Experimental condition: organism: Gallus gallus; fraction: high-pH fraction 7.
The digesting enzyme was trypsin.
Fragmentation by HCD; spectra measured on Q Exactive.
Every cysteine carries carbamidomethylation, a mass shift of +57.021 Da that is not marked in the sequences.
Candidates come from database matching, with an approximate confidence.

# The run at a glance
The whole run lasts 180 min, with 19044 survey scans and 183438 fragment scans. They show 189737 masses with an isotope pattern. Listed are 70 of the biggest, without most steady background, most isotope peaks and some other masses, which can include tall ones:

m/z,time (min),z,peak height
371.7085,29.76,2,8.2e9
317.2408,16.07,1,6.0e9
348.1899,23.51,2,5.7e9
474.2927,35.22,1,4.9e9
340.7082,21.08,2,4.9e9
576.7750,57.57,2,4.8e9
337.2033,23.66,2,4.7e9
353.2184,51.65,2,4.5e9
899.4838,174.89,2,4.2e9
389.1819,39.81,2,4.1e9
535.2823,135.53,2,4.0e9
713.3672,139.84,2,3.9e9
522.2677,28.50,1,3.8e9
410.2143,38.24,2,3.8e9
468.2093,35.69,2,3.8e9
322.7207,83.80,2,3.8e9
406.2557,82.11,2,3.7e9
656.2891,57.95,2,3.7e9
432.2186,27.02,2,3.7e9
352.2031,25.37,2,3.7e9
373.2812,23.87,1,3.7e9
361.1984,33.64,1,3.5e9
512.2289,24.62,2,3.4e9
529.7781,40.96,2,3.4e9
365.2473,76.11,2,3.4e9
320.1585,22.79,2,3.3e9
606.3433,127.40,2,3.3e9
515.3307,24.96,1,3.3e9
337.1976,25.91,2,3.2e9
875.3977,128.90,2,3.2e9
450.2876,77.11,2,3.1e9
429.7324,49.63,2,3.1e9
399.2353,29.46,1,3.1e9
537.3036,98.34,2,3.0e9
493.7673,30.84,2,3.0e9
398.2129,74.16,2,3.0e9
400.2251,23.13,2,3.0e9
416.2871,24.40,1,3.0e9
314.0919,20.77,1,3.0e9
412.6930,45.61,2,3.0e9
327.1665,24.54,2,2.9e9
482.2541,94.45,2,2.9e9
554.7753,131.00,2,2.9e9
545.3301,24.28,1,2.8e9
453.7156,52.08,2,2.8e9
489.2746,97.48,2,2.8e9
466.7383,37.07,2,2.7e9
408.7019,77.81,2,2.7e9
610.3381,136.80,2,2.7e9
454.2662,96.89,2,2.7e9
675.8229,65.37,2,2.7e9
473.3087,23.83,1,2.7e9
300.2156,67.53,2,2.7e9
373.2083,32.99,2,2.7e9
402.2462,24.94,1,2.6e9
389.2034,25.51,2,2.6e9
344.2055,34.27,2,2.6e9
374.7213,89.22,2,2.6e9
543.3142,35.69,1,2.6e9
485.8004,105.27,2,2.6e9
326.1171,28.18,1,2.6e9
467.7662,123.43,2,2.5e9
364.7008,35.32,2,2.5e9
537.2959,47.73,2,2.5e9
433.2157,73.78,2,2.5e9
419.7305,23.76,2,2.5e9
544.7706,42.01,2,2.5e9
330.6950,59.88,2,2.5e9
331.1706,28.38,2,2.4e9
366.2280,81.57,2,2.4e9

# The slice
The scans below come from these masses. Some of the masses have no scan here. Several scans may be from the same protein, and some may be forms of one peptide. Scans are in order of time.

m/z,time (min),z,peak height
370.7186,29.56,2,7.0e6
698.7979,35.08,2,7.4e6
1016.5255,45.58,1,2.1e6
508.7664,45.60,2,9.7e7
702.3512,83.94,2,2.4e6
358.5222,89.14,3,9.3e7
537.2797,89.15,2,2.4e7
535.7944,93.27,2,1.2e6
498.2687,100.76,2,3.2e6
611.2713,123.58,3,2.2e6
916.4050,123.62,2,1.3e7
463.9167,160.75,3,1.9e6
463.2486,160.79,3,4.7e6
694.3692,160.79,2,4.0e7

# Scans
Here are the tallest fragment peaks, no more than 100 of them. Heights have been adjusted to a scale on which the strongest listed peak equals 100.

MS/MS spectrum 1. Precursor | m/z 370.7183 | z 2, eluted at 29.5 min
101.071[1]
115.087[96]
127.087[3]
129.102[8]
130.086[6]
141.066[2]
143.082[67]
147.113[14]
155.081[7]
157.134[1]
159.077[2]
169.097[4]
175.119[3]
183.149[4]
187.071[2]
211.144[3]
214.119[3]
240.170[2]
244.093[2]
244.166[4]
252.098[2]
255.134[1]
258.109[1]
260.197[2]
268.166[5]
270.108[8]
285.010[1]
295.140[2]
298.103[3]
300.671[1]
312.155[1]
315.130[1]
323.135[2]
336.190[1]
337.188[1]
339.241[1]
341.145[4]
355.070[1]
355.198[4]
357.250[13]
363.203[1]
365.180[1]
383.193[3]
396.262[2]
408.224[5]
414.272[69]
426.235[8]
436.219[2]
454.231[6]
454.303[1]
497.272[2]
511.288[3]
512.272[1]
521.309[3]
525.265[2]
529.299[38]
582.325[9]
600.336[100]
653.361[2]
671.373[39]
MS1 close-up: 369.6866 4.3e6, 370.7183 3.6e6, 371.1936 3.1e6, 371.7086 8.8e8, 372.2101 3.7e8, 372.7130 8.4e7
Putative peptide: TGQPLPK
How sure: favoured, 75%
Alternative assignments: other [outside chance, 25%]
Protein: Mitochondrial intermediate peptidase (MIPEP, A0A8V0XKD1), if the peptide is right
Peak assignments:
101.071,immonium Q
129.102,y1-H2O
130.086,y1-NH3
141.066,b2-H2O
147.113,y1
159.077,b2
244.166,y2
270.108,b3-NH3
339.241,y3-H2O
357.250,y3
454.303,y4
497.272,b5

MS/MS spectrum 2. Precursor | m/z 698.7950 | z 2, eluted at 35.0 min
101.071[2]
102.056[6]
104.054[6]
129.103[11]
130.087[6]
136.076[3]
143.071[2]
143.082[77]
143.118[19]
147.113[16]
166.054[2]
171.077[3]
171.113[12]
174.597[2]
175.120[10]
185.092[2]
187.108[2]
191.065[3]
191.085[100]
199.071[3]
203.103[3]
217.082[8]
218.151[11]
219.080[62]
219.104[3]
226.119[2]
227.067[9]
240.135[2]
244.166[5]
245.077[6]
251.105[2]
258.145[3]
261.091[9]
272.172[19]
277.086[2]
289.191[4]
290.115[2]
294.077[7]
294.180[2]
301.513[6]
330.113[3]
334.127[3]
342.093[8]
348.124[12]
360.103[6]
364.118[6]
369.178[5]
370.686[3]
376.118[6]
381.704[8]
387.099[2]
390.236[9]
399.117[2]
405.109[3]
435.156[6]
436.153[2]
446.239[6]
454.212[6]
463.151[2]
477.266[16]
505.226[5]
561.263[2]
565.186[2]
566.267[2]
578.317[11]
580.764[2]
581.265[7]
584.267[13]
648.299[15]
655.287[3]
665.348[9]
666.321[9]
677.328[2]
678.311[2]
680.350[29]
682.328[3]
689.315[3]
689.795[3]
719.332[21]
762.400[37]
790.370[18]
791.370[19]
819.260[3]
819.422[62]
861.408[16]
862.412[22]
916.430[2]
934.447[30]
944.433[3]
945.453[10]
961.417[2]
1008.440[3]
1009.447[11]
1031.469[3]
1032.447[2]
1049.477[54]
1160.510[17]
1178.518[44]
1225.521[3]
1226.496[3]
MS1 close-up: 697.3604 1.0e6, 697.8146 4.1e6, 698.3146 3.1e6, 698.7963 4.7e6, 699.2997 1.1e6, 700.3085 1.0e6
Putative peptide: SMEDDGPSTSTAAK
How sure: probable, 90%
Protein: RING-type E3 ubiquitin-protein ligase PPIL2 (RCJMB04_18c10, Q5ZJH3)
Peak assignments:
102.056,immonium E
104.054,immonium M
129.103,y1-H2O
130.087,y1-NH3
143.082,int(AA)
147.113,y1
185.092,int(PS)
191.085,a2
217.082,int(ED-CO)
218.151,y2
219.080,b2
227.067,int(ED-H2O)
245.077,int(ED)
261.091,int(ME)
289.191,y3
330.113,b3-H2O
342.093,int(EDD-H2O)
348.124,b3
360.103,int(EDD)
376.118,int(MED)
381.704,y8²⁺
390.236,y4
435.156,a4
463.151,b4
477.266,y5
578.317,y6
580.764,y12-H2O²⁺
655.287,y13²⁺
665.348,y7
689.795,parent-H2O²⁺
762.400,y8
819.422,y9
916.430,y10-H2O
934.447,y10
1031.469,y11-H2O
1032.447,y11-NH3
1049.477,y11
1160.510,y12-H2O
1178.518,y12
Likely also present: AVSEM(ox)AAASDEAAR/2 at m/z 697.81, with b2 171.113, y1 175.120, b3 258.145, y4 446.239, y5 561.263, y6 648.299, y7 719.332, y8 790.370, y9 861.408, y10 1008.440

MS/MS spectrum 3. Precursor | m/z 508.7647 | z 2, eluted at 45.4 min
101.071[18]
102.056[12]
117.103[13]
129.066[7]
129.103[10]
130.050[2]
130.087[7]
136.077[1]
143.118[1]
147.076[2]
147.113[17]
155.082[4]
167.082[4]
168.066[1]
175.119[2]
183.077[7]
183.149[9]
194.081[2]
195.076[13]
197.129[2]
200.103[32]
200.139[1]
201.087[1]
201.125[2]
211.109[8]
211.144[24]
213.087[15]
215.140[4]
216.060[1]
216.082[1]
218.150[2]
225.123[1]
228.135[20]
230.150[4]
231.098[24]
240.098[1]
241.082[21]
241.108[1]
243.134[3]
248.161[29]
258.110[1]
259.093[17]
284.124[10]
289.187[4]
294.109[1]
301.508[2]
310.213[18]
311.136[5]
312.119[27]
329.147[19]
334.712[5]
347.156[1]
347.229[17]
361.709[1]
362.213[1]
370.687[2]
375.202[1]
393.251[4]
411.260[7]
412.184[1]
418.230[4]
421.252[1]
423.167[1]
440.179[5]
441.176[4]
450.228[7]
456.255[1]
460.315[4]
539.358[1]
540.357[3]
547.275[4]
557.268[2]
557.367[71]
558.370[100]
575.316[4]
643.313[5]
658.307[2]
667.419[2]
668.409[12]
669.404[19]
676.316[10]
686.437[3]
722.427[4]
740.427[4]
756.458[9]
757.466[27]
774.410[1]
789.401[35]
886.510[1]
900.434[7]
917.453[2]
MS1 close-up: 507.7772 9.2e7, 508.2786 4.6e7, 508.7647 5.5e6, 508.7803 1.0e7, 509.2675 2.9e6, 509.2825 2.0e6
Putative peptide: VQLEEEAAK
How sure: secure, 99%
Protein: RING-type E3 ubiquitin-protein ligase PPIL2 (RCJMB04_18c10, Q5ZJH3)
Peak assignments:
101.071,immonium Q
102.056,immonium E
129.103,y1-H2O
130.087,y1-NH3
147.113,y1
200.139,a2
201.125,y2-NH3
211.109,b2-NH3
218.150,y2
228.135,b2
289.187,y3
418.230,y4
450.228,y8-H2O²⁺
547.275,y5
658.307,y6-H2O
676.316,y6
789.401,y7
900.434,y8-NH3
917.453,y8
Likely also present: EEAQPIVTK/2 at m/z 507.78, with y2 248.161, b2 259.093, y3 347.229, y4 460.315, y5 557.367, y7 756.458

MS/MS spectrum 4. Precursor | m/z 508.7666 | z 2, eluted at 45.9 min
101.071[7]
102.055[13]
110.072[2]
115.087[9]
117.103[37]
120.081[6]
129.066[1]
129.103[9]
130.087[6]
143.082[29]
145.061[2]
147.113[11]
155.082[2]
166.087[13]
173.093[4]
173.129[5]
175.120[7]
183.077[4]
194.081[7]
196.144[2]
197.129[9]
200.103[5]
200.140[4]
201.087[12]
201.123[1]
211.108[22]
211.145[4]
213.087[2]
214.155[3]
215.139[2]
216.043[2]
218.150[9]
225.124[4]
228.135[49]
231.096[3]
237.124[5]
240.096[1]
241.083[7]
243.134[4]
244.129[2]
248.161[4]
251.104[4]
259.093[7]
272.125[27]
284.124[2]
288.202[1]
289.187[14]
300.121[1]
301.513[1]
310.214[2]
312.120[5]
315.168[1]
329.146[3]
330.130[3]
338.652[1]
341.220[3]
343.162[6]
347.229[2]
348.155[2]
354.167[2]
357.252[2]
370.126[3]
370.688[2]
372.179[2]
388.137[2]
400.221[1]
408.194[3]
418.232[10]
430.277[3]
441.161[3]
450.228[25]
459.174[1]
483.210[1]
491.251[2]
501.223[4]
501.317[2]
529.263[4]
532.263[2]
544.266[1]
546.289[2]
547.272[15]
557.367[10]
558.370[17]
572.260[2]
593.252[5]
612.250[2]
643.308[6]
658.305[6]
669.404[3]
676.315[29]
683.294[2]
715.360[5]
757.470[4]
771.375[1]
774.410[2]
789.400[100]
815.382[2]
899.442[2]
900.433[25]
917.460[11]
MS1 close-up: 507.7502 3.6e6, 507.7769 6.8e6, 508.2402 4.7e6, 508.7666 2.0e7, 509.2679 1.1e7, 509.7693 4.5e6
The same precursor as scan 3. The peaks in common include scan 3's y1, y2, y3, y4, y5, y6, y7 and y8.
Putative peptide: VQLEEEAAK
How sure: secure, 99%
Protein: RING-type E3 ubiquitin-protein ligase PPIL2 (RCJMB04_18c10, Q5ZJH3)
Peak assignments:
101.071,immonium Q
102.055,immonium E
115.087,int(AA-CO)
129.103,y1-H2O
130.087,y1-NH3
143.082,int(AA)
147.113,y1
173.093,int(EA-CO)
183.077,int(EA-H2O)
200.140,a2
201.087,int(EA)
201.123,y2-NH3
211.108,b2-NH3
215.139,int(LE-CO)
218.150,y2
225.124,int(LE-H2O)
228.135,b2
231.096,int(EE-CO)
241.083,int(EE-H2O)
243.134,int(LE)
259.093,int(EE)
272.125,int(EAA)
289.187,y3
312.120,int(EEA-H2O)
330.130,int(EEA)
341.220,b3
354.167,int(LEE-H2O)
370.126,int(EEE-H2O)
372.179,int(LEE)
388.137,int(EEE)
400.221,y4-H2O
418.232,y4
450.228,y8-H2O²⁺
459.174,int(EEEA)
501.223,int(LEEE)
529.263,y5-H2O
547.272,y5
658.305,y6-H2O
676.315,y6
789.400,y7
899.442,y8-H2O
900.433,y8-NH3
917.460,y8

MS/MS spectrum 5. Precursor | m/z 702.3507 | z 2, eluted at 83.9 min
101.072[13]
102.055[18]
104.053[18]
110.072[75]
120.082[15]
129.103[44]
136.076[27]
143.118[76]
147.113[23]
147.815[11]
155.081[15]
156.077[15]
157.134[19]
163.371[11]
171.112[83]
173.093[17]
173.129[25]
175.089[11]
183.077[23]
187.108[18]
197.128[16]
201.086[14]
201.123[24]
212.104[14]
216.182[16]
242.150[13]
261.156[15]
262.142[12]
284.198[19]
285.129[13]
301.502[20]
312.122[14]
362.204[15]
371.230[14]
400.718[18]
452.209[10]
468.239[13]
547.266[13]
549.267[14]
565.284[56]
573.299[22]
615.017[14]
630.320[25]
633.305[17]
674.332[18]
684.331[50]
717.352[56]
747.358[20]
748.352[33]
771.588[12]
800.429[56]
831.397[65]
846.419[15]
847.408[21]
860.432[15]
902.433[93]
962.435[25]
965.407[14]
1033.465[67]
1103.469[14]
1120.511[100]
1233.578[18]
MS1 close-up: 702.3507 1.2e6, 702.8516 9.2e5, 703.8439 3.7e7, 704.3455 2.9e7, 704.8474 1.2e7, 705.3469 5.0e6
Putative peptide: GILSMANSGPNTNK
How sure: secure, 99%
Protein: RING-type E3 ubiquitin-protein ligase PPIL2 (RCJMB04_18c10, Q5ZJH3)
Peak assignments:
104.053,immonium M
129.103,y1-H2O
143.118,a2
147.113,y1
155.081,int(GP)
171.112,b2
173.129,int(LS-CO)
201.123,int(LS)
212.104,int(PN)
261.156,y2
284.198,b3
362.204,y3
371.230,b4
573.299,b6
630.320,y6
717.352,y7
831.397,b9
902.433,y9
1033.465,y10
1103.469,y11-NH3
1120.511,y11
1233.578,y12

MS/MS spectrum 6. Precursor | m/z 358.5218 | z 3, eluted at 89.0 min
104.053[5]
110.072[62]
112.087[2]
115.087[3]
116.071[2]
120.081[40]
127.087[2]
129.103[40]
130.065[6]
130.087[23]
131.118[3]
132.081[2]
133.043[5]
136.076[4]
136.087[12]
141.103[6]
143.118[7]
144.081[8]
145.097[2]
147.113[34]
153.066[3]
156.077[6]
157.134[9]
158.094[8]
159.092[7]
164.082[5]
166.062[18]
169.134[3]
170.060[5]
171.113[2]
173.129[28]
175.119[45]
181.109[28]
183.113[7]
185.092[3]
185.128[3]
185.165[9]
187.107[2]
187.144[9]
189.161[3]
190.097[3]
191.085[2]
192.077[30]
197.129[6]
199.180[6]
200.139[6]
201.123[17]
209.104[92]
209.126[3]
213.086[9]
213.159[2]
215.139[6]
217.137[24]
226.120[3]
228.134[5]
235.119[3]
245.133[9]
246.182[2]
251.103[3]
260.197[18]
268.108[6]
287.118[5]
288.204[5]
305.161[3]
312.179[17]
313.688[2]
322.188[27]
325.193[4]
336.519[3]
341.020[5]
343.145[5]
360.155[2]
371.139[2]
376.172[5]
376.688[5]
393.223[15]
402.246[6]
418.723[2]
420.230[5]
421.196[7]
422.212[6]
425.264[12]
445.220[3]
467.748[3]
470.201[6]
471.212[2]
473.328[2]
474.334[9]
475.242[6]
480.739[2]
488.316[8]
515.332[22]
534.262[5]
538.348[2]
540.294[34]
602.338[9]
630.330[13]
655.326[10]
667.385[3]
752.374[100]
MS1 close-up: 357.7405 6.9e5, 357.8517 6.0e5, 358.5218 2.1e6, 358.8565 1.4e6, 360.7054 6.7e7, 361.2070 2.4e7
Putative peptide: IAHPDFAFR
How sure: secure, 99%
Protein: Mitochondrial intermediate peptidase (MIPEP, A0A8V0XKD1)
Peak assignments:
110.072,immonium H
112.087,immonium R-NH3
120.081,immonium F
157.134,a2
158.094,y1-NH3
175.119,y1
185.128,b2
305.161,y2-NH3
322.188,b3
360.155,int(PDF)
376.688,b7²⁺
393.223,y3
445.220,y7²⁺
480.739,y8²⁺
534.262,b5
540.294,y4
655.326,y5
752.374,b7

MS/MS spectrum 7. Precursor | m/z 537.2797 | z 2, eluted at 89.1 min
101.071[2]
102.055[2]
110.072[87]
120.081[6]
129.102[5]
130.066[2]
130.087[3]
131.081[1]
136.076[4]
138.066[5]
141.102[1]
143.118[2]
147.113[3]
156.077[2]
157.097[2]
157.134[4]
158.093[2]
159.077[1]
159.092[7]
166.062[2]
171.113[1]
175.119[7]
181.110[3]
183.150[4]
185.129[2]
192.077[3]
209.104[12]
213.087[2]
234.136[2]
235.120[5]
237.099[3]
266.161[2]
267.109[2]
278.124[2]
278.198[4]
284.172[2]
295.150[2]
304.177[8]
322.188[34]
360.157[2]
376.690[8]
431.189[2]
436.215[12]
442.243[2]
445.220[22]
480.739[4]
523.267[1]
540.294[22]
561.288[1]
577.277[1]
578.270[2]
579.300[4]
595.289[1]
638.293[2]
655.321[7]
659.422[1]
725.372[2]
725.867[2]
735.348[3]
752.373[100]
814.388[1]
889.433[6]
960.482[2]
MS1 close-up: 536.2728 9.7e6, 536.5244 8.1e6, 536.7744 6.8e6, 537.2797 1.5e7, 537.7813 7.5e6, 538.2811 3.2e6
Same neutral mass as scan 6, in a different charge state and at about the same time. Shared peaks include that scan's b3, b7, b7²⁺, y1, y4, y5, y7²⁺ and y8²⁺.
Putative peptide: IAHPDFAFR
How sure: secure, 99%
Protein: Mitochondrial intermediate peptidase (MIPEP, A0A8V0XKD1)
Peak assignments:
110.072,immonium H
120.081,immonium F
157.134,a2
158.093,y1-NH3
175.119,y1
181.110,int(AH-CO)
185.129,b2
209.104,int(AH)
213.087,int(PD)
235.120,int(HP)
304.177,b3-H2O
322.188,b3
360.157,int(PDF)
376.690,b7²⁺
436.215,y7-H2O²⁺
445.220,y7²⁺
480.739,y8²⁺
523.267,y4-NH3
540.294,y4
638.293,y5-NH3
655.321,y5
735.348,y6-NH3
752.373,b7
889.433,y7

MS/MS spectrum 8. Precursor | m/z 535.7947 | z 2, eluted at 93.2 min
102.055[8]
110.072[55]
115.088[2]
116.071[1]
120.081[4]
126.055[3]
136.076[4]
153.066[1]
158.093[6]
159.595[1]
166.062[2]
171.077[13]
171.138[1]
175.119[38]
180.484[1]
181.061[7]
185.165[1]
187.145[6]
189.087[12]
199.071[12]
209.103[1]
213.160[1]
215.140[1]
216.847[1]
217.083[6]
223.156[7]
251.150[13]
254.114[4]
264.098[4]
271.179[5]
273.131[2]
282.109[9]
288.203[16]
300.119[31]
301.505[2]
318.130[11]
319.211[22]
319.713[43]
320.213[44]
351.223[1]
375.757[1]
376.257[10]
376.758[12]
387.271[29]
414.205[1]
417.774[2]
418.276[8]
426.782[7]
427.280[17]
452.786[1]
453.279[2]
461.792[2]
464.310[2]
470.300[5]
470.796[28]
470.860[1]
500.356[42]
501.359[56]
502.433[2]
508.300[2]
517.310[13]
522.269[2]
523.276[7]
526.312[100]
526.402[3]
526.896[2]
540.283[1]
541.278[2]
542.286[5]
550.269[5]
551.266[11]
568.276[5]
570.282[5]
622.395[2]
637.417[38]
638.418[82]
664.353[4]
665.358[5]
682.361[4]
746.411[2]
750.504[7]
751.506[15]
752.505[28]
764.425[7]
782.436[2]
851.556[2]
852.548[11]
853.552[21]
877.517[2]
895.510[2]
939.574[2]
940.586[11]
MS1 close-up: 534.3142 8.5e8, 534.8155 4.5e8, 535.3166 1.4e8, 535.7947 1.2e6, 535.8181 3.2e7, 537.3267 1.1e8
Putative peptide: none found

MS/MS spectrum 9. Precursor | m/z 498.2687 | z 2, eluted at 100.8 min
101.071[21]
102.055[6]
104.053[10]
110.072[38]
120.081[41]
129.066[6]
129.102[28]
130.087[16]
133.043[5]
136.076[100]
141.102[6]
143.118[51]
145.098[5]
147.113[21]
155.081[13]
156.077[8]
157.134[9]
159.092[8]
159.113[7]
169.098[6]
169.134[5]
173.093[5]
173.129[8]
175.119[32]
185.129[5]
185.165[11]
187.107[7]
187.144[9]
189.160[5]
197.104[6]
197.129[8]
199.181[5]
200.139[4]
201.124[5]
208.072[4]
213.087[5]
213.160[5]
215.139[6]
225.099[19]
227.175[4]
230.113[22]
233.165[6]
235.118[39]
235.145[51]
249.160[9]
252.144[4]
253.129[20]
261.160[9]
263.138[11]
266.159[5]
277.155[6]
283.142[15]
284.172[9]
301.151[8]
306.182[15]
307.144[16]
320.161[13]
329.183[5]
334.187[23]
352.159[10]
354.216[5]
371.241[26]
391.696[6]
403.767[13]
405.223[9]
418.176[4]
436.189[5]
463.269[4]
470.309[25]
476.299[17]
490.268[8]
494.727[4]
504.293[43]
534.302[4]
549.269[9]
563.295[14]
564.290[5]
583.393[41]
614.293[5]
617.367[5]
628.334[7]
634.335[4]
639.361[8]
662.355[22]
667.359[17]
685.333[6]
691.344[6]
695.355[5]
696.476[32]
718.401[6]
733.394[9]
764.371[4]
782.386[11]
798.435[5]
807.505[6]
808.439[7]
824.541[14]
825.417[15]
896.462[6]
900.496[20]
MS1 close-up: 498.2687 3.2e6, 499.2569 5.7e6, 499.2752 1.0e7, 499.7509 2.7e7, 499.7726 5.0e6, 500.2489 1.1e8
Putative peptide: VYGLPHVPN
How sure: uncertain, 55%
Alternative assignments: other [uncertain, 45%]
Protein: Mitochondrial intermediate peptidase (MIPEP, A0A8V0XKD1), if the peptide is right
Peak assignments:
110.072,immonium H
136.076,immonium Y
213.087,y2-NH3
230.113,y2
235.145,a2
263.138,b2
320.161,b3
329.183,y3
334.187,b6²⁺
405.223,int(GLPH)
563.295,y5
639.361,a6
667.359,b6
733.394,y7
896.462,y8

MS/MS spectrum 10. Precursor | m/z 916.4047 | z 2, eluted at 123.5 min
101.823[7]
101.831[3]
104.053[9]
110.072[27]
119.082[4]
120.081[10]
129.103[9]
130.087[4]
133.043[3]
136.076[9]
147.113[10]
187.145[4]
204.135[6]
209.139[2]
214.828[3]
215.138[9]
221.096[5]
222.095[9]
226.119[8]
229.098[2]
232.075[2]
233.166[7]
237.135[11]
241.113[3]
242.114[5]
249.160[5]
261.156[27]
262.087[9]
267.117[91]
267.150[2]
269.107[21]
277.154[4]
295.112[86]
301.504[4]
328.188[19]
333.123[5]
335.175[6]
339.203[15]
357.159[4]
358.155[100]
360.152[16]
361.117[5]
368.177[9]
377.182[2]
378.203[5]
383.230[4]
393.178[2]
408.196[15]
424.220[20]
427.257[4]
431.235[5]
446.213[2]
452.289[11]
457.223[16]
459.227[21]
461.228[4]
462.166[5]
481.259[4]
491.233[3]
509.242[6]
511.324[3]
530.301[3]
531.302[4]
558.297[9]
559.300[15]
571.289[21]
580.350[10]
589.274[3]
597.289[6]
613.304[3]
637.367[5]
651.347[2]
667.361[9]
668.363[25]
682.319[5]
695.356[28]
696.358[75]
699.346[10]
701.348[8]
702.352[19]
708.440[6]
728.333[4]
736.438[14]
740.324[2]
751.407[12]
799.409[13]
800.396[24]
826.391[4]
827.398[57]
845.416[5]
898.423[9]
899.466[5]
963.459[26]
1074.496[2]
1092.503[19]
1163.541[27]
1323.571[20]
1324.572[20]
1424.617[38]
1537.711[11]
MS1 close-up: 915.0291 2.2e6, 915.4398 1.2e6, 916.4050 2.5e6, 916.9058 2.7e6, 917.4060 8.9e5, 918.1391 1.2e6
Putative peptide: MYITCAEYTQFYGGK
How sure: secure, 99%
Protein: RING-type E3 ubiquitin-protein ligase PPIL2 (RCJMB04_18c10, Q5ZJH3)
Peak assignments:
104.053,immonium M
120.081,immonium F
129.103,y1-H2O
130.087,y1-NH3
133.043,immonium C(cam)
136.076,immonium Y
147.113,y1
204.135,y2
261.156,y3
267.117,a2
295.112,b2
333.123,int(TCA)
361.117,int(CAE)
377.182,int(TQF)
378.203,int(YIT)
393.178,int(YTQ)
408.196,b3
424.220,y4
462.166,int(TCAE)
491.233,b4-H2O
509.242,b4
571.289,y5
682.319,y6-NH3
699.346,y6
800.396,y7
963.459,y8
1074.496,y9-H2O
1092.503,y9
1163.541,y10
1323.571,y11
1324.572,y11+i
1424.617,y12
1537.711,y13

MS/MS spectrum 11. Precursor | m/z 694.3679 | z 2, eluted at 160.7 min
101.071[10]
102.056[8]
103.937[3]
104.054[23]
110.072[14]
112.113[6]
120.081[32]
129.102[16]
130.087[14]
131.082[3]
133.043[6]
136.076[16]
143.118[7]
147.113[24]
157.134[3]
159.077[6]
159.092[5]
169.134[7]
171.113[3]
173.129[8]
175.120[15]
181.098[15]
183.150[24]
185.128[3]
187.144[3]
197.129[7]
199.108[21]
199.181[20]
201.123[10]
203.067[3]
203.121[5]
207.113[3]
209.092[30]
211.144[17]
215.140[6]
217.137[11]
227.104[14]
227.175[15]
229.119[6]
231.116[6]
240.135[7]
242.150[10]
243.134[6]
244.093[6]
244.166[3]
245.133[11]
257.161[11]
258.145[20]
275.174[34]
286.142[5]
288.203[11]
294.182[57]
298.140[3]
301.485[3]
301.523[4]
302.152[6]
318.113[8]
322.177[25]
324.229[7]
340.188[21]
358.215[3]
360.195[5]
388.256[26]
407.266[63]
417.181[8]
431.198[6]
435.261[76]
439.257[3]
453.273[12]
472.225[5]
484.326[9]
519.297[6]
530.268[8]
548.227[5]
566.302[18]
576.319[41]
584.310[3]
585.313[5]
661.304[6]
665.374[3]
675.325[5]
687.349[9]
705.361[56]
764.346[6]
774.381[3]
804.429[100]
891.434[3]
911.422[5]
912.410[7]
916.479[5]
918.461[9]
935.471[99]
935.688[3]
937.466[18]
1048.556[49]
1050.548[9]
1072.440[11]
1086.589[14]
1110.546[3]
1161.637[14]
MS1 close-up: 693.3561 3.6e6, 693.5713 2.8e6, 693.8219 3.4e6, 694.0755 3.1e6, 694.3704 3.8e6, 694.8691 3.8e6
Putative peptide: EPILMVEGMLQK
How sure: probable, 90%
Alternative assignments: EPLLMVEGMLQK [outside chance, 5%]
Leucine and isoleucine cannot be told apart here.
Protein: Mitochondrial intermediate peptidase (MIPEP, A0A8V0XKD1)
Peak assignments for the first candidate:
101.071,immonium Q
102.056,a1
104.054,immonium M
129.102,y1-H2O
130.087,y1-NH3
147.113,y1
183.150,int(PI-CO)
199.108,a2
199.181,int(IL-CO)
201.123,int(VE-CO)
203.121,int(MV-CO)
209.092,b2-H2O
211.144,int(PI)
217.137,int(LM-CO)
227.104,b2
227.175,int(IL)
229.119,int(VE)
231.116,int(MV)
242.150,int(LQ)
245.133,int(LM)
257.161,y2-H2O
258.145,y2-NH3
275.174,y2
286.142,int(VEG)
302.152,int(GML)
318.113,int(EGM)
322.177,b3-H2O
324.229,int(PIL)
340.188,b3
358.215,int(ILM)
388.256,y3
417.181,int(MVEG)
431.198,int(EGML)
435.261,b4-H2O
453.273,b4
519.297,y4
566.302,b5-H2O
576.319,y5
584.310,b5
665.374,b6-H2O
687.349,y6-H2O
705.361,y6
804.429,y7
935.471,y8
1048.556,y9
1161.637,y10

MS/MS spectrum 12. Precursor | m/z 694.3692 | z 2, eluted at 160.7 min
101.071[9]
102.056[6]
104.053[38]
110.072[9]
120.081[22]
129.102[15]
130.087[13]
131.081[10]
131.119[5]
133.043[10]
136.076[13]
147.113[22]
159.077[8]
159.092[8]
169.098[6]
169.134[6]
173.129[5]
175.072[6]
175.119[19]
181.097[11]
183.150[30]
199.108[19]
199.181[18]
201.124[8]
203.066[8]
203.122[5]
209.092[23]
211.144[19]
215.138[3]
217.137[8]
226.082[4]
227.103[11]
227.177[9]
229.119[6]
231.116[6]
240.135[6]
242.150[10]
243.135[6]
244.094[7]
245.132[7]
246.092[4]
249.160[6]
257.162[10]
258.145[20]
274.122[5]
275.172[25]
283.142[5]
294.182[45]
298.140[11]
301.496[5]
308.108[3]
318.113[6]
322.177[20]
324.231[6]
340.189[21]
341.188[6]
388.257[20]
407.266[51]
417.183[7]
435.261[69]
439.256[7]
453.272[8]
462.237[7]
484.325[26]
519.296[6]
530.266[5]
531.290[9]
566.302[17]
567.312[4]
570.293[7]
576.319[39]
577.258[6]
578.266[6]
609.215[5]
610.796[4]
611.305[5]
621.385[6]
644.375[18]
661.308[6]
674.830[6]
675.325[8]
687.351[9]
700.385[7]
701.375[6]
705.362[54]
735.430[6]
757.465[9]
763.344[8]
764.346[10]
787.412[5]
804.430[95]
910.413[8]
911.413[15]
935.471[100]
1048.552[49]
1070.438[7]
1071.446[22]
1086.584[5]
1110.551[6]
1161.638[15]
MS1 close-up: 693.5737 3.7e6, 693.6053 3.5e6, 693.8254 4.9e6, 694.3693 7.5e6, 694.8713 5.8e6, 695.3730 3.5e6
The same precursor as scan 11 and at about the same time. Shared peaks include that scan's y3, y4, y5, y6, y7, y8, y9 and y10.
Putative peptide: EPILMVEGMLQK
How sure: probable, 90%
Alternative assignments: EPLLMVEGMLQK [outside chance, 5%]
Leucine and isoleucine cannot be told apart here.
Protein: Mitochondrial intermediate peptidase (MIPEP, A0A8V0XKD1)
Peak assignments for the first candidate:
101.071,immonium Q
102.056,a1
104.053,immonium M
129.102,y1-H2O
130.087,y1-NH3
147.113,y1
183.150,int(PI-CO)
199.108,a2
199.181,int(IL-CO)
201.124,int(VE-CO)
203.122,int(MV-CO)
209.092,b2-H2O
211.144,int(PI)
217.137,int(LM-CO)
227.103,b2
227.177,int(IL)
229.119,int(VE)
231.116,int(MV)
242.150,int(LQ)
245.132,int(LM)
257.162,y2-H2O
258.145,y2-NH3
275.172,y2
318.113,int(EGM)
322.177,b3-H2O
324.231,int(PIL)
340.189,b3
388.257,y3
417.183,int(MVEG)
435.261,b4-H2O
453.272,b4
519.296,y4
566.302,b5-H2O
576.319,y5
687.351,y6-H2O
705.362,y6
804.430,y7
935.471,y8
1048.552,y9
1161.638,y10
Likely also present: DSICFWDWEK/2 at m/z 693.29, with b2 203.066, y3 462.237, y5 763.344, y6 910.413, y7 1070.438

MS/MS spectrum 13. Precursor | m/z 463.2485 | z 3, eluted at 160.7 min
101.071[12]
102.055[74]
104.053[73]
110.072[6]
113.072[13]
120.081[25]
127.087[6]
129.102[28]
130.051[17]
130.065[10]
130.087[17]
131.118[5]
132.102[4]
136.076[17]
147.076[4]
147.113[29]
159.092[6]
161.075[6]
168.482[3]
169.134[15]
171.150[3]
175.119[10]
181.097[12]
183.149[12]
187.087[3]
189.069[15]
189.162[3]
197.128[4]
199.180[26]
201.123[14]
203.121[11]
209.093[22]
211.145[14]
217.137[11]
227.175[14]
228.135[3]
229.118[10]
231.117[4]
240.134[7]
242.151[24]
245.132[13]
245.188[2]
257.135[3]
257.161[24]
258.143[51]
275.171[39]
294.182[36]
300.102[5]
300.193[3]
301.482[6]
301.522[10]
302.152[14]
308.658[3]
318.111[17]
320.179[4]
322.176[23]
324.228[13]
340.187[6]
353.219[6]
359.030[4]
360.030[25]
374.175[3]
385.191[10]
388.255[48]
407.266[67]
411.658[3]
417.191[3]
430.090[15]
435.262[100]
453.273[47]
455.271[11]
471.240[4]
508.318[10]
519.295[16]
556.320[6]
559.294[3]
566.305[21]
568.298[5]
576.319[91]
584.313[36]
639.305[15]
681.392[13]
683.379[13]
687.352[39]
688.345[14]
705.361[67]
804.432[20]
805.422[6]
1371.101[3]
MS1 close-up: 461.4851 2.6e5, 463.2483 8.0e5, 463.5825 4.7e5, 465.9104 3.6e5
The same neutral mass as scan 12, in a different charge state and at about the same time. Shared peaks include that scan's b4, y1, y2, y3, y4, y5, y6 and y7.
Putative peptide: EPILMVEGMLQK
How sure: probable, 90%
Alternative assignments: EPLLMVEGMLQK [outside chance, 5%]
Leucine and isoleucine cannot be told apart here.
Protein: Mitochondrial intermediate peptidase (MIPEP, A0A8V0XKD1)
Peak assignments for the first candidate:
101.071,immonium Q
102.055,a1
104.053,immonium M
129.102,y1-H2O
130.087,y1-NH3
147.113,y1
161.075,int(GM-CO)
183.149,int(PI-CO)
189.069,int(GM)
199.180,int(IL-CO)
201.123,int(VE-CO)
203.121,int(MV-CO)
209.093,b2-H2O
211.145,int(PI)
217.137,int(LM-CO)
227.175,int(IL)
229.118,int(VE)
231.117,int(MV)
242.151,int(LQ)
245.132,int(LM)
257.161,y2-H2O
258.143,y2-NH3
275.171,y2
300.102,int(EGM-H2O)
302.152,int(GML)
318.111,int(EGM)
322.176,b3-H2O
324.228,int(PIL)
340.187,b3
388.255,y3
435.262,b4-H2O
453.273,b4
455.271,int(PILM)
519.295,y4
556.320,a5
559.294,y5-NH3
566.305,b5-H2O
576.319,y5
584.313,b5
683.379,b6
687.352,y6-H2O
705.361,y6
804.432,y7

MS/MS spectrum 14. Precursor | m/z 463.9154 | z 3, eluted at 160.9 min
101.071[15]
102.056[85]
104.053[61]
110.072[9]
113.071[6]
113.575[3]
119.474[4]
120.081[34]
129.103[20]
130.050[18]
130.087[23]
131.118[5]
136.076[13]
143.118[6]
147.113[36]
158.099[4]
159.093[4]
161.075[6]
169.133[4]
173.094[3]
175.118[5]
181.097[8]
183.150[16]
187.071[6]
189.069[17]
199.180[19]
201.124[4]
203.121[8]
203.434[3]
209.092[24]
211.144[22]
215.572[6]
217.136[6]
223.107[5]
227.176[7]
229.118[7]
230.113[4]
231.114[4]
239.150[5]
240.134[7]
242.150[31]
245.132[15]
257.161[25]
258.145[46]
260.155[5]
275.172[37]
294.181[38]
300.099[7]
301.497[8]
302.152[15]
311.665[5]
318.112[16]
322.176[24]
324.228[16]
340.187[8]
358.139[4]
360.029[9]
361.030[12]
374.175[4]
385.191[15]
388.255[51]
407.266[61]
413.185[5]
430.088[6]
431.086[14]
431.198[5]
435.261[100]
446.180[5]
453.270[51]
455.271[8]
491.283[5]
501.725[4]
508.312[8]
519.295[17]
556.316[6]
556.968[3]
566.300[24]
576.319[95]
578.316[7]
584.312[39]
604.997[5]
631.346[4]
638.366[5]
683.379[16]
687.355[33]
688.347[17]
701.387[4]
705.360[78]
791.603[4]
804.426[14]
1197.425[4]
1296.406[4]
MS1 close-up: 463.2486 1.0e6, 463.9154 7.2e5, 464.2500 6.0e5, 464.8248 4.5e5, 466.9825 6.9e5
Putative peptide: EPILMVEGMLQK via the M+2 peak
How sure: secure, 98%
Protein: Mitochondrial intermediate peptidase (MIPEP, A0A8V0XKD1)
Peak assignments:
101.071,immonium Q
102.056,a1
104.053,immonium M
129.103,y1-H2O
130.087,y1-NH3
147.113,y1
161.075,int(GM-CO)
183.150,int(PI-CO)
187.071,int(EG)
189.069,int(GM)
199.180,int(IL-CO)
201.124,int(VE-CO)
203.121,int(MV-CO)
209.092,b2-H2O
211.144,int(PI)
217.136,int(LM-CO)
227.176,int(IL)
229.118,int(VE)
231.114,int(MV)
242.150,int(LQ)
245.132,int(LM)
257.161,y2-H2O
258.145,y2-NH3
260.155,y4²⁺
275.172,y2
300.099,int(EGM-H2O)
302.152,int(GML)
318.112,int(EGM)
322.176,b3-H2O
324.228,int(PIL)
340.187,b3
388.255,y3
431.198,int(EGML)
435.261,b4-H2O
453.270,b4
455.271,int(PILM)
519.295,y4
556.316,a5
566.300,b5-H2O
576.319,y5
584.312,b5
683.379,b6
687.355,y6-H2O
705.360,y6
804.426,y7

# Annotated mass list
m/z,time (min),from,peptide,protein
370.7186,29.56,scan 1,TGQPLPK (uncertain),"MIPEP, if the peptide is right"
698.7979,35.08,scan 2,SMEDDGPSTSTAAK,RING-type E3 ubiquitin-protein ligase PPIL2 (Q5ZJH3)
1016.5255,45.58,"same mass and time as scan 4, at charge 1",VQLEEEAAK,RING-type E3 ubiquitin-protein ligase PPIL2 (Q5ZJH3)
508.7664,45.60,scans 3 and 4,VQLEEEAAK,RING-type E3 ubiquitin-protein ligase PPIL2 (Q5ZJH3)
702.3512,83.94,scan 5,GILSMANSGPNTNK,RING-type E3 ubiquitin-protein ligase PPIL2 (Q5ZJH3)
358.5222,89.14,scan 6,IAHPDFAFR,MIPEP
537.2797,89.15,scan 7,IAHPDFAFR,MIPEP
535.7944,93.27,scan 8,unknown,-
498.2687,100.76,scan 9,VYGLPHVPN (uncertain),"MIPEP, if the peptide is right"
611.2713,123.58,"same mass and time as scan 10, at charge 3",MYITCAEYTQFYGGK,RING-type E3 ubiquitin-protein ligase PPIL2 (Q5ZJH3)
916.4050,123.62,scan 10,MYITCAEYTQFYGGK,RING-type E3 ubiquitin-protein ligase PPIL2 (Q5ZJH3)
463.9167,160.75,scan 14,EPILMVEGMLQK via the M+2 peak,MIPEP
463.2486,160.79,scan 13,EPILMVEGMLQK,MIPEP
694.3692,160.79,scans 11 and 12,EPILMVEGMLQK,MIPEP

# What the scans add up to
- Scans 2, 3, 4, 5 and 10: 4 peptides of RING-type E3 ubiquitin-protein ligase PPIL2 (RCJMB04_18c10, Q5ZJH3). These scans cover residues 11-25, 364-377, 452-460 and 494-507 of its 521 residues.
- Scans 6, 7, 11, 12, 13 and 14: 2 peptides of Mitochondrial intermediate peptidase (MIPEP, A0A8V0XKD1). These scans cover residues 119-127 and 667-678 of its 704 residues. Scans 1 and 9 may belong here too.